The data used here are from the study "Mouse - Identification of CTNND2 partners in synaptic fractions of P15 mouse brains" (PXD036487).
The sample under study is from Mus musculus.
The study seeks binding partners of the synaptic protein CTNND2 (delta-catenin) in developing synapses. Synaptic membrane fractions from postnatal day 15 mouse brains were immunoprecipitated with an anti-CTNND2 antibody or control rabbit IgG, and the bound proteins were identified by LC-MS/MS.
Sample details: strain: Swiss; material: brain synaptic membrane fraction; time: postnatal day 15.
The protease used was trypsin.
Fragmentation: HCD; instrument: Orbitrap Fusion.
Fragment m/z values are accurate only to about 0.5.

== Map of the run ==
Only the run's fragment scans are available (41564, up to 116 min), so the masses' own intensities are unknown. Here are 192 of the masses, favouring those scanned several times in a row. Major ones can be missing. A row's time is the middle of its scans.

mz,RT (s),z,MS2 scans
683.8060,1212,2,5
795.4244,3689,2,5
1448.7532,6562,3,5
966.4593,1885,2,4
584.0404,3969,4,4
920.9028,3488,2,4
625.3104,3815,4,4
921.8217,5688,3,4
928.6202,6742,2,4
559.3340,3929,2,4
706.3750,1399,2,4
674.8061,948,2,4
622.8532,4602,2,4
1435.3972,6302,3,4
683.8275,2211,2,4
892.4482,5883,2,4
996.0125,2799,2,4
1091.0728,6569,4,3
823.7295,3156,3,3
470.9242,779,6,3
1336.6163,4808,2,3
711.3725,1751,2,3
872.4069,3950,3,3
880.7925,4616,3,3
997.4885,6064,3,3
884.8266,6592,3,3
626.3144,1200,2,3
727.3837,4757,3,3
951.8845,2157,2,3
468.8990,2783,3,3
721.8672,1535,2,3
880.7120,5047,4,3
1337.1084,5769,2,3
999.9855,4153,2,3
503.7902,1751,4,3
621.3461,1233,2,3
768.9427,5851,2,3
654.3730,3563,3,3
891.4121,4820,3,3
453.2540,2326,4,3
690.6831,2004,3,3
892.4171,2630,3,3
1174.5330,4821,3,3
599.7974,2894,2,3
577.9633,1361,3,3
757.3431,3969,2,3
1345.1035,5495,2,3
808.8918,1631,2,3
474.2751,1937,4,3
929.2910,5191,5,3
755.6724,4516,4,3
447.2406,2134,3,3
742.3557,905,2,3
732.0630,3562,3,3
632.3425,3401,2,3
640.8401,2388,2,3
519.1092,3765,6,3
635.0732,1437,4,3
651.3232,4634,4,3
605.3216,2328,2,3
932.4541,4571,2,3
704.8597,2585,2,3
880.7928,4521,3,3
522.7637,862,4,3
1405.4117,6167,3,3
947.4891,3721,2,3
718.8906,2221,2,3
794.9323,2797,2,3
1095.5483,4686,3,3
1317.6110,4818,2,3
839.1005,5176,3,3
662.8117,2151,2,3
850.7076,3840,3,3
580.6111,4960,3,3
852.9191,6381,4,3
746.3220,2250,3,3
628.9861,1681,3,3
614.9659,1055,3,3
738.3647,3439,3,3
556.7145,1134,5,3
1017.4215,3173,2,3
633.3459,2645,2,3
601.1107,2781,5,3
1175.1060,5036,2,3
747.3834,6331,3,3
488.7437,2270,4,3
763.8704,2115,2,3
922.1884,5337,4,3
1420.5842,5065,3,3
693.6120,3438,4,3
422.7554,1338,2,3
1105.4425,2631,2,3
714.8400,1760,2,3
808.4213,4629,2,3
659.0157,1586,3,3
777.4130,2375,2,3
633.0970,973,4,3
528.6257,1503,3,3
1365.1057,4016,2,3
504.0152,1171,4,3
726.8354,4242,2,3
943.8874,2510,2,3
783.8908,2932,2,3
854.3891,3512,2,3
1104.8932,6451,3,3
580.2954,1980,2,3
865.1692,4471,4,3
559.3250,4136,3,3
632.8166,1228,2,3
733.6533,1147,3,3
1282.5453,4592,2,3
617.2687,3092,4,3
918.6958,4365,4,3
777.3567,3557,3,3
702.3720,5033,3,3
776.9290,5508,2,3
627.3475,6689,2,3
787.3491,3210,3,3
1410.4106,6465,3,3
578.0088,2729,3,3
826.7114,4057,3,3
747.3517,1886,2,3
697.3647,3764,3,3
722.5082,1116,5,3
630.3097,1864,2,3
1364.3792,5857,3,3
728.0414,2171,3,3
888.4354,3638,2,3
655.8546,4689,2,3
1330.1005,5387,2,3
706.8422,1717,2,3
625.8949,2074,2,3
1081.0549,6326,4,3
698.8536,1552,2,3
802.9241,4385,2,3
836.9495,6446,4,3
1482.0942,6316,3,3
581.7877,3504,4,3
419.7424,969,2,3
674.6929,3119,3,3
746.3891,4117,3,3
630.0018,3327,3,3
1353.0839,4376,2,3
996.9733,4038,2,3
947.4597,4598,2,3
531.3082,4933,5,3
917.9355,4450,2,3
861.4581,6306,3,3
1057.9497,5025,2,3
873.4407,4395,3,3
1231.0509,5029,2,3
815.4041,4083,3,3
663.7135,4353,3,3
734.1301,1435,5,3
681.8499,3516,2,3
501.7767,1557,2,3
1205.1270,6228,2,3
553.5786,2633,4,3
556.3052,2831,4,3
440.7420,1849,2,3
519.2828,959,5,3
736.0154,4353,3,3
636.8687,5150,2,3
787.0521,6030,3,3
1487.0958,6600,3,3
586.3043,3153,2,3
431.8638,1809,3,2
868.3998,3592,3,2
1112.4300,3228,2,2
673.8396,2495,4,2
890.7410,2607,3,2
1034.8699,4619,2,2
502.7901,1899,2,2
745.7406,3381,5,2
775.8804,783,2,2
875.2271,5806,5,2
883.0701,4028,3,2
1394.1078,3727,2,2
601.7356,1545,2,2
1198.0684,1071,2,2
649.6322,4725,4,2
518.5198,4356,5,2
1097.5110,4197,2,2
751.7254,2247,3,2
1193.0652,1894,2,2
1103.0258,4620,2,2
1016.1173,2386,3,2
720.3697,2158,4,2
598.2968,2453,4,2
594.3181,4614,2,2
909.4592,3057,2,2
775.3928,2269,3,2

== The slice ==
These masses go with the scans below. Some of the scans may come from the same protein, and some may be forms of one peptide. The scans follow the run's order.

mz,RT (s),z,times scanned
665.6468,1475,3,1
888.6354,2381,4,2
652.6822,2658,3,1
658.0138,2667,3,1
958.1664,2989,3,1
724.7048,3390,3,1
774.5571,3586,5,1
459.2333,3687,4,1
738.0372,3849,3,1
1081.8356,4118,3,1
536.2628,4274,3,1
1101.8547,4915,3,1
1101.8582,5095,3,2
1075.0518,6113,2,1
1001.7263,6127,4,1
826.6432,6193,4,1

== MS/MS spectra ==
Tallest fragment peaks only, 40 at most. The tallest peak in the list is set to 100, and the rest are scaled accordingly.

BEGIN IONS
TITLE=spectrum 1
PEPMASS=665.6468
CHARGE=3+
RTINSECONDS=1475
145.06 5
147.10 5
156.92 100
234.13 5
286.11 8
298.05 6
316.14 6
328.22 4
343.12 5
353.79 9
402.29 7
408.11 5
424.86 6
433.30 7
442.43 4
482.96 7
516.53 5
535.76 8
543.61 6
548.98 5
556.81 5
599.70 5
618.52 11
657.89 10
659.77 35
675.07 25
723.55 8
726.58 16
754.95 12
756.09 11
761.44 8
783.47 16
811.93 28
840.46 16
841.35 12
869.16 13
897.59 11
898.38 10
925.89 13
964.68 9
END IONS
Likeliest peptide: SGGGGGGGGCGGGGGVSSLRISSSK
Est. probability: 0.99
What each peak is:
811.93 → y19^2
675.07 → y15^2
783.47 → y18^2
840.46 → y20^2
726.58 → y16^2
925.89 → y23^2
869.16 → y21^2
754.95 → y17^2
897.59 → y22^2
964.68 → y9
761.44 → b12
482.96 → y9^2
316.14 → b5
298.05 → b5-H2O
147.10 → y1
408.11 → y4
234.13 → y2
145.06 → b2

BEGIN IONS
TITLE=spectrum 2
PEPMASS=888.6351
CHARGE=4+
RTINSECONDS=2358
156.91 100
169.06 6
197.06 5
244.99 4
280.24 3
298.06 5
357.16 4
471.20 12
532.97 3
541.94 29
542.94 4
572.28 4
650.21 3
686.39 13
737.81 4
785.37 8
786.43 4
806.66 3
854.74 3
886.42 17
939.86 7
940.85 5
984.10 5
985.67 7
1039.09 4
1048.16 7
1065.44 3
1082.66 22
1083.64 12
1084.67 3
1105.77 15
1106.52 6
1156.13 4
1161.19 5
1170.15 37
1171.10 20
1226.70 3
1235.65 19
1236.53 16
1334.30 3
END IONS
Likeliest peptide: AERPEKDSETSSEDDSDSEDEMPVTVNTPQAR
Est. probability: 0.90
What each peak is:
156.91 → y1-H2O
1170.15 → b21^2
541.94 → y10^2
1082.66 → y10
1235.65 → b22^2
886.42 → y8
1105.77 → b20^2
686.39 → y6
1083.64 → y10 isotope
471.20 → y4
785.37 → y7
939.86 → b17^2
1048.16 → b19^2
572.28 → y5
786.43 → y7 isotope

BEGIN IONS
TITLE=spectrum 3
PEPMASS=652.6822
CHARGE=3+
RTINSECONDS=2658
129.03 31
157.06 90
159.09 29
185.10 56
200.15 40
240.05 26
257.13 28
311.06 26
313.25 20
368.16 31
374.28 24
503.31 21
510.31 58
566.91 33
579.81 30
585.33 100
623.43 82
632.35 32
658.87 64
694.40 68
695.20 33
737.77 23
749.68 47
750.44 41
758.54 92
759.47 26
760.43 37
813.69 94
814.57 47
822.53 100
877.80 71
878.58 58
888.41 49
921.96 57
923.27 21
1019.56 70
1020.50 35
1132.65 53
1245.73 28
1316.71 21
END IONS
Likeliest peptide: LAQQQAALLMQQEERAK
Est. probability: 0.99
What each peak is:
822.53 → y14^2
758.54 → y13^2
157.06 → a2
623.43 → y10^2
1019.56 → y8
694.40 → y12^2
658.87 → y11^2
510.31 → y8^2
921.96 → y16^2
185.10 → b2
1132.65 → y9
888.41 → y7
200.15 → y2-H2O
760.43 → y6
1020.50 → y8 isotope
566.91 → y9^2
632.35 → y5
129.03 → y1-H2O
1245.73 → y10
374.28 → y3
1316.71 → y11
503.31 → y4
313.25 → b3

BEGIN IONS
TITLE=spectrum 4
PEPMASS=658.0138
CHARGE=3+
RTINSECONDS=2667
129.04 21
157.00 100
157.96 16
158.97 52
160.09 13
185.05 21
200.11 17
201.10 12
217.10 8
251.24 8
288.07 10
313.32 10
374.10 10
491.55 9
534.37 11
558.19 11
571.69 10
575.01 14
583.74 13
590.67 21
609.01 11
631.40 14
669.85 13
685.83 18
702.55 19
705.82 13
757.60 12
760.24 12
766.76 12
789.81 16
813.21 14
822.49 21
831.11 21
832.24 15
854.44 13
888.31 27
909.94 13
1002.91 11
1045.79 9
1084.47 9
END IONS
Against scan 3, the neutral mass is about 15.99 Da heavier. Shared peaks include that scan's b2, b3, y3, y6 and y7. Shifted by that mass, divided by the ion's charge: that scan's y9^2 to 575.01, y10^2 to 631.40, y12^2 to 702.55, y13^2 to 766.76.
Likeliest peptide: LAQQQAALLM(+15.99)QQEERAK
Est. probability: 0.99
What each peak is:
157.00 → a2
888.31 → y7
185.05 → b2
129.04 → y1-H2O
702.55 → y12^2
200.11 → y2-H2O
631.40 → y10^2
575.01 → y9^2
766.76 → y13^2
757.60 → y13-H2O^2
760.24 → y6
313.32 → b3
374.10 → y3
1084.47 → b10

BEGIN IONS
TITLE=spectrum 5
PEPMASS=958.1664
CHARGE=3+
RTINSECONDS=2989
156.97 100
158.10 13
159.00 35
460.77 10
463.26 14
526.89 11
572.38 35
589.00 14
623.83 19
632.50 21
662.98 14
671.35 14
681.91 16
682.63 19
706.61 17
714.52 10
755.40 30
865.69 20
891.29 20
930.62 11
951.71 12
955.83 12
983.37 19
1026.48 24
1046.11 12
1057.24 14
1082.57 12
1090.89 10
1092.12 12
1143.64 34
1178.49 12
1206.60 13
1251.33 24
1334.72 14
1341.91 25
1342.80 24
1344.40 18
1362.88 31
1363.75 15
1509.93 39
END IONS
Likeliest peptide: SPPVSVNRNSGPAVPAPTPEGVQAVNTTK selected as M+1
Est. probability: 0.35
Next best: SPPVSVNRN(+0.98)SGPAVPAPTPEGVQAVNTTK (prob. 0.30); SPPVSVN(+0.98)RNSGPAVPAPTPEGVQAVNTTK (prob. 0.15); none of these (prob. 0.20)
What each peak is for the first candidate:
156.97 → a2
1509.93 → y15
572.38 → y11^2
1143.64 → y11
1362.88 → b14
755.40 → y15^2
1341.91 → y13
1342.80 → y13 isotope
632.50 → b13^2
1344.40 → y27^2
681.91 → b14^2
1363.75 → b14 isotope
463.26 → y4
951.71 → b9

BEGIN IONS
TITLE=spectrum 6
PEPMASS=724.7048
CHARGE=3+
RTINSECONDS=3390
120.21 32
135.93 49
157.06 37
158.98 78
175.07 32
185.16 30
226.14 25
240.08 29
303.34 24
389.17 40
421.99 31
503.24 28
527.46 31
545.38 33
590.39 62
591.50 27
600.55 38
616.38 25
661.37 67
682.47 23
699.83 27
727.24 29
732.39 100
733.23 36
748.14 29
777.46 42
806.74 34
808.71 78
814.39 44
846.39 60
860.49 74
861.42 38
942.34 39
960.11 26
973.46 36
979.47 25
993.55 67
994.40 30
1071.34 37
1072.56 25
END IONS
Likeliest peptide: GASVDRDLQEQLQAASISQR
Est. probability: 0.99
What each peak is:
732.39 → y7
860.49 → y8
661.37 → y6
590.39 → y5
814.39 → b8
942.34 → b9
600.55 → b11^2
861.42 → y8 isotope
157.06 → y1-H2O
973.46 → y9
733.23 → y7 isotope
175.07 → y1
503.24 → y4
591.50 → y5 isotope
699.83 → y19-H2O^3
979.47 → y17^2
303.34 → y2

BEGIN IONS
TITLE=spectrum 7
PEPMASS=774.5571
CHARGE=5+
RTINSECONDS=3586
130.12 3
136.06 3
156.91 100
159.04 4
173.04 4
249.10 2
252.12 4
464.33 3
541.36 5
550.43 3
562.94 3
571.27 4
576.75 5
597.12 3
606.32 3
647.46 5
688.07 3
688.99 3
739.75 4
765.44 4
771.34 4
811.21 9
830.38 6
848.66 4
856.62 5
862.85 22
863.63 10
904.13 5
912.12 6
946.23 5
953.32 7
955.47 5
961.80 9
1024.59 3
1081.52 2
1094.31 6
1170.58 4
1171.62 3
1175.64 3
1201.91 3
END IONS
Likeliest peptide: DRWDEAGPATALPSSAGPGQGHEADGQWATSEFREGK
Est. probability: 0.90
What each peak is:
862.85 → y25^3
830.38 → b7
1094.31 → y20^2
159.04 → W immonium
1170.58 → b11
765.44 → y6
550.43 → b10^2
130.12 → y1-NH3
1201.91 → y23^2
1171.62 → b11 isotope
1024.59 → y9
464.33 → b8^2
1081.52 → b10-H2O

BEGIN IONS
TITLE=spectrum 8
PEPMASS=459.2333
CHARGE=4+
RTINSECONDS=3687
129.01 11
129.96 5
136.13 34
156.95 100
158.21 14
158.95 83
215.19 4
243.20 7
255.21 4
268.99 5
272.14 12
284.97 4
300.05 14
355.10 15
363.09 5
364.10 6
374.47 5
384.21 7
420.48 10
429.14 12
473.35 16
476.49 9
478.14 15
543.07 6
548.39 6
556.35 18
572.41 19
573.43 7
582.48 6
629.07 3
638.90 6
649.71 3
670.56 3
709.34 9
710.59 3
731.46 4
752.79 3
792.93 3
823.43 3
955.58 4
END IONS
Likeliest peptide: WLEMYGVDMHVVKAR
Est. probability: 0.99
What each peak is:
156.95 → y1-H2O
158.95 → W immonium
136.13 → Y immonium
572.41 → y5
556.35 → y10^2
473.35 → y4
478.14 → y8^2
355.10 → y6^2
300.05 → b2
429.14 → b3
272.14 → a2
420.48 → y7^2
709.34 → y6
573.43 → y5 isotope
955.58 → y8
823.43 → y7-NH3

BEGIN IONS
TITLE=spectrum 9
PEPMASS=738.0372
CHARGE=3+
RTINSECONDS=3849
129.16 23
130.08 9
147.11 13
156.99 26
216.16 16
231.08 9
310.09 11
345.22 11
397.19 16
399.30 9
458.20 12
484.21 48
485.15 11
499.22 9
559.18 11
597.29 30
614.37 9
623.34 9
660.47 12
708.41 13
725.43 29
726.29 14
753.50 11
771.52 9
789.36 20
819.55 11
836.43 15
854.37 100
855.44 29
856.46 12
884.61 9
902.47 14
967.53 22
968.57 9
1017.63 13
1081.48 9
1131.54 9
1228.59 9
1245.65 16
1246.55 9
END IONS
Likeliest peptide: SKELTTEIDNNIEQISSYK
Est. probability: 0.99
What each peak is:
854.37 → y7
484.21 → y4
597.29 → y5
855.44 → y7 isotope
725.43 → y6
129.16 → y1-H2O
967.53 → y8
789.36 → b7
216.16 → b2
1245.65 → b11
397.19 → y3
836.43 → y7-H2O
726.29 → y6 isotope
902.47 → b8
147.11 → y1
1017.63 → b9
458.20 → b4
660.47 → b6
559.18 → b5
485.15 → y4 isotope
345.22 → b3
310.09 → y2
623.34 → b11^2
1228.59 → b11-NH3
1131.54 → b10
968.57 → y8 isotope
614.37 → b11-H2O^2
1081.48 → y9
1246.55 → b11 isotope

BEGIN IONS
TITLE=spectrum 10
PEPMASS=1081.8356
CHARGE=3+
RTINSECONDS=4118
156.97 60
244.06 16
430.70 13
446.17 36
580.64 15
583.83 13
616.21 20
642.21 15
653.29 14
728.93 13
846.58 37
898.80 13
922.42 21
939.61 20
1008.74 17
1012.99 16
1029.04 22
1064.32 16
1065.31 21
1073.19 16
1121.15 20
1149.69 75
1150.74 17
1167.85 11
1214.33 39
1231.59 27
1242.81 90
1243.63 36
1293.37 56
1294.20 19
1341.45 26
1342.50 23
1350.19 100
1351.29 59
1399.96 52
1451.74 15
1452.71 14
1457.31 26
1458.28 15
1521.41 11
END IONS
Likeliest peptide: TTQDVNTGEGSEFADSGIEGATTDTDLLSRR
Est. probability: 0.90
What each peak is:
1350.19 → y26^2
1242.81 → y24^2
1149.69 → y22^2
156.97 → y1-H2O
1293.37 → y25^2
1399.96 → y27^2
1214.33 → y23^2
846.58 → y16^2
446.17 → b4
1231.59 → y11-NH3
1457.31 → y28^2 or b29^2
1121.15 → y21^2
939.61 → y18^2
1012.99 → y19^2
642.21 → b6-NH3
653.29 → y12^2
430.70 → y7^2
1521.41 → y29^2

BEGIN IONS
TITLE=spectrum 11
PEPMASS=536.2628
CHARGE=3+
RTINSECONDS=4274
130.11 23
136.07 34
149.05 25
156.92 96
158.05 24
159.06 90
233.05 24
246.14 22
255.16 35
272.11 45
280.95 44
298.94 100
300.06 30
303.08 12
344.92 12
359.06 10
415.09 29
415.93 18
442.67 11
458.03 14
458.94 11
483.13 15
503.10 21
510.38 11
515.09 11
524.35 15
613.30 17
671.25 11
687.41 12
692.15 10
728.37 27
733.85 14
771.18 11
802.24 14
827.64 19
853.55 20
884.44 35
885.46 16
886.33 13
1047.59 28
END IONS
Against scan 8, this peptide measures about 227.14 Da lighter. Shifted by that mass, divided by the ion's charge: that scan's y4 to 246.14 (y2 here), y8 to 728.37 (y6 here), y10^2 to 442.67 (y8^2 here).
Likeliest peptide: WLEMYGVDMHVVK
Est. probability: 0.99
What each peak is:
159.06 → W immonium
272.11 → a2
884.44 → y8
136.07 → Y immonium
1047.59 → y9
728.37 → y6
130.11 → y1-NH3
246.14 → y2
613.30 → y5
885.46 → y8 isotope
524.35 → y9^2
442.67 → y8^2

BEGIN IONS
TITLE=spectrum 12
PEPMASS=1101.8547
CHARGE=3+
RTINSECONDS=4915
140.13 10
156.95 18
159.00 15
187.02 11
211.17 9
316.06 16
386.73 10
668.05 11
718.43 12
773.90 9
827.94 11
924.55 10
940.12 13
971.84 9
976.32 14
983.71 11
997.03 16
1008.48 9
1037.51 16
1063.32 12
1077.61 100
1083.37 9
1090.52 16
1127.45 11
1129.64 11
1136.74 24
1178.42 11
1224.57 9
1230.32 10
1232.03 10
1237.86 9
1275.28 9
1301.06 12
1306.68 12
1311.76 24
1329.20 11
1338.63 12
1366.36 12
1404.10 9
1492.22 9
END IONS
Likeliest peptide: DAEAWFNEKSKELTTEIDN(+0.98)NIEQISSYK
Est. probability: 0.35
Next best: DAEAWFNEKSKELTTEIDNN(+0.98)IEQISSYK (prob. 0.30); DAEAWFNEKSKELTTEIDNNIEQ(+0.98)ISSYK (prob. 0.20); none of these (prob. 0.15)
The doubt is over which residue is modified.
What each peak is for the first candidate:
316.06 → b3
997.03 → b17^2 or y25^3
718.43 → b12^2
1366.36 → y23^2
1306.68 → b11
187.02 → b2
1178.42 → b10
827.94 → y14^2

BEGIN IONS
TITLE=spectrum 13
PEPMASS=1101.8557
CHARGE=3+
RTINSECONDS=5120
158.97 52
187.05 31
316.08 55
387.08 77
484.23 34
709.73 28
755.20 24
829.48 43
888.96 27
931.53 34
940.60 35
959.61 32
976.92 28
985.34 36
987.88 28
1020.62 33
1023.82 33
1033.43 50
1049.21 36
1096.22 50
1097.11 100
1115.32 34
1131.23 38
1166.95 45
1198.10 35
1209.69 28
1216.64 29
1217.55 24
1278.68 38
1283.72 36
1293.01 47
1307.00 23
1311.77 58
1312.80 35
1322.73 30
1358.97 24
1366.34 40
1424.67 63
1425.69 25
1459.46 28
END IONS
Likeliest peptide: DAEAWFNEKSKELTTEIDN(+0.98)NIEQISSYK
Est. probability: 0.35
Next best: DAEAWFNEKSKELTTEIDNN(+0.98)IEQISSYK (prob. 0.35); DAEAWFNEKSKELTTEIDNNIEQ(+0.98)ISSYK (prob. 0.15); none of these (prob. 0.15)
The doubt is over which residue is modified.
What each peak is for the first candidate:
387.08 → b4
1424.67 → y12
1311.77 → y11
316.08 → b3
1096.22 → p-H2O^3
1293.01 → y22^2
1366.34 → y23^2
940.60 → b16^2
1312.80 → y11 isotope
484.23 → y4
931.53 → b16-H2O^2
187.05 → b2
1216.64 → b21-H2O^2
709.73 → y18^3
987.88 → b17-H2O^2
1459.46 → y24^2
1425.69 → y12 isotope

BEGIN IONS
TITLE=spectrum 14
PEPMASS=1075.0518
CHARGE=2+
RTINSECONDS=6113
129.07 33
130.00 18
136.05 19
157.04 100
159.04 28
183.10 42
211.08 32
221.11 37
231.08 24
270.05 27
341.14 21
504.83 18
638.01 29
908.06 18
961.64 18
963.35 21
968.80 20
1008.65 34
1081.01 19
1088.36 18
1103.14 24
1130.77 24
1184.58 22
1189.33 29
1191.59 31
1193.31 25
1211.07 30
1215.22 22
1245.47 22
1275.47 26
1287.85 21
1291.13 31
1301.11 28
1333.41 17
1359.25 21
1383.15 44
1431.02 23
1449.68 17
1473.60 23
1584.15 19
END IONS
Likeliest peptide: no reliable match

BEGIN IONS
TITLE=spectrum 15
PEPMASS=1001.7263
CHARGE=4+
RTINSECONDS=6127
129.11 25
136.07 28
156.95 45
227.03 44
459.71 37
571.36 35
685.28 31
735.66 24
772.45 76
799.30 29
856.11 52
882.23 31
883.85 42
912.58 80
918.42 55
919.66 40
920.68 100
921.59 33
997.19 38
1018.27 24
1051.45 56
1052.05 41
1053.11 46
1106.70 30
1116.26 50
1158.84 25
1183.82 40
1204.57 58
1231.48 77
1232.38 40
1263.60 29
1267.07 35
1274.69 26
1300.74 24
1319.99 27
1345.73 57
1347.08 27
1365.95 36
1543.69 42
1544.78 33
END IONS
Likeliest peptide: DSGRSRGSDPPAADVEIEYVTEEPEIYEPNFIFFK
Est. probability: 0.90
What each peak is:
920.68 → b18^2
912.58 → y7
1231.48 → b23^2
1204.57 → y9
1051.45 → b20^2
918.42 → b9
856.11 → b17^2
1543.69 → y12 or y26^2
997.19 → p-H2O^4
459.71 → b9^2
571.36 → b17^3
685.28 → b14^2
799.30 → b16^2
136.07 → Y immonium
129.11 → y1-H2O
1300.74 → y10-NH3

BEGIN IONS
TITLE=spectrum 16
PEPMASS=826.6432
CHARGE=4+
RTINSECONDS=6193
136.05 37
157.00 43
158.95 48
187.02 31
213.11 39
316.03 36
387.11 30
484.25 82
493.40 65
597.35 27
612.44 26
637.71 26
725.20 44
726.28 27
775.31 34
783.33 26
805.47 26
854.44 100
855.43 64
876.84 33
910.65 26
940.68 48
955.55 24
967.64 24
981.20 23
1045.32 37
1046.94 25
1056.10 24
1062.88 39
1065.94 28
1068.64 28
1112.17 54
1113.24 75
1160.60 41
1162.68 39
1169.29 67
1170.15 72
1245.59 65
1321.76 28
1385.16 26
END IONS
Against scan 9, the neutral mass is about 1091.45 Da heavier. The peaks in common include that scan's y4, y5, y6, y7 and y8. Shifted by that mass, divided by the ion's charge: scan 9's b11^2 to 1169.29 (b20^2 here).
Likeliest peptide: DAEAWFN(+0.98)EKSKELTTEIDNNIEQISSYK
Est. probability: 0.70
Next best: DAEAWFNEKSKELTTEIDN(+0.98)NIEQISSYK (prob. 0.10); DAEAWFNEKSKELTTEIDNN(+0.98)IEQISSYK (prob. 0.05)
The doubt is over which residue is modified.
What each peak is for the first candidate:
854.44 → y7
484.25 → y4
1169.29 → b20^2
855.43 → y7 isotope
1112.17 → b19^2
940.68 → b16^2 or b24^3
725.20 → y6
1062.88 → y18^2
136.05 → Y immonium
316.03 → b3
775.31 → b13^2
876.84 → b15^2
187.02 → b2
387.11 → b4
597.35 → y5
967.64 → y8

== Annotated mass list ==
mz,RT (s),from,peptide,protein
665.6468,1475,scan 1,SGGGGGGGGCGGGGGVSSLRISSSK,"KRT10 of Homo sapiens (or a close relative), a contaminant"
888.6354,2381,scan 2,AERPEKDSETSSEDDSDSEDEMPVTVNTPQAR,Tcof1
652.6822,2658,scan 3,LAQQQAALLMQQEERAK,Sf3b2
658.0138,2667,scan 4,LAQQQAALLM(+15.99)QQEERAK,Sf3b2
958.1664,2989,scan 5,SPPVSVNRNSGPAVPAPTPEGVQAVNTTK selected as M+1 (only a guess),"a variant or close relative of Tcof1, if the peptide is right"
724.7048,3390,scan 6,GASVDRDLQEQLQAASISQR,Tiam1
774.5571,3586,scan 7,DRWDEAGPATALPSSAGPGQGHEADGQWATSEFREGK,Dido1
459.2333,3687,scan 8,WLEMYGVDMHVVKAR,Epb41l5
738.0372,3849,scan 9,SKELTTEIDNNIEQISSYK,"KRT10 of Homo sapiens (or a close relative), a contaminant"
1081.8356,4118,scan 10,TTQDVNTGEGSEFADSGIEGATTDTDLLSRR,Tiam1
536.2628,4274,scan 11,WLEMYGVDMHVVK,Epb41l5
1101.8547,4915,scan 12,DAEAWFNEKSKELTTEIDN(+0.98)NIEQISSYK (site uncertain),"KRT10 of Homo sapiens (or a close relative), a contaminant"
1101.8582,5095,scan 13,DAEAWFNEKSKELTTEIDN(+0.98)NIEQISSYK (site uncertain),"KRT10 of Homo sapiens (or a close relative), a contaminant"
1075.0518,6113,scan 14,unlabelled,-
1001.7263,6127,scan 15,DSGRSRGSDPPAADVEIEYVTEEPEIYEPNFIFFK,Sf3b2
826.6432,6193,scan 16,DAEAWFN(+0.98)EKSKELTTEIDNNIEQISSYK (site uncertain),"KRT10 of Homo sapiens (or a close relative), a contaminant"

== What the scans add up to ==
- Scans 1, 9, 12, 13 and 16: 3 peptides of Keratin, type I cytoskeletal 10 (KRT10, P13645, Homo sapiens), a common contaminant. These scans cover residues 16-40 and 335-362 of its 584 residues.
- Scans 3, 4 and 15: 2 peptides of Splicing factor 3B subunit 2 (Sf3b2, Q3UJB0). These scans cover residues 149-165 and 336-370 of its 878 residues.
- Scans 6 and 10: 2 peptides of Rho guanine nucleotide exchange factor TIAM1 (Tiam1, Q60610). These scans cover residues 319-349 and 1517-1536 of its 1591 residues.
- Scans 8 and 11: 2 peptides of Band 4.1-like protein 5 (Epb41l5, Q8BGS1). These scans cover residues 226-240 of its 731 residues.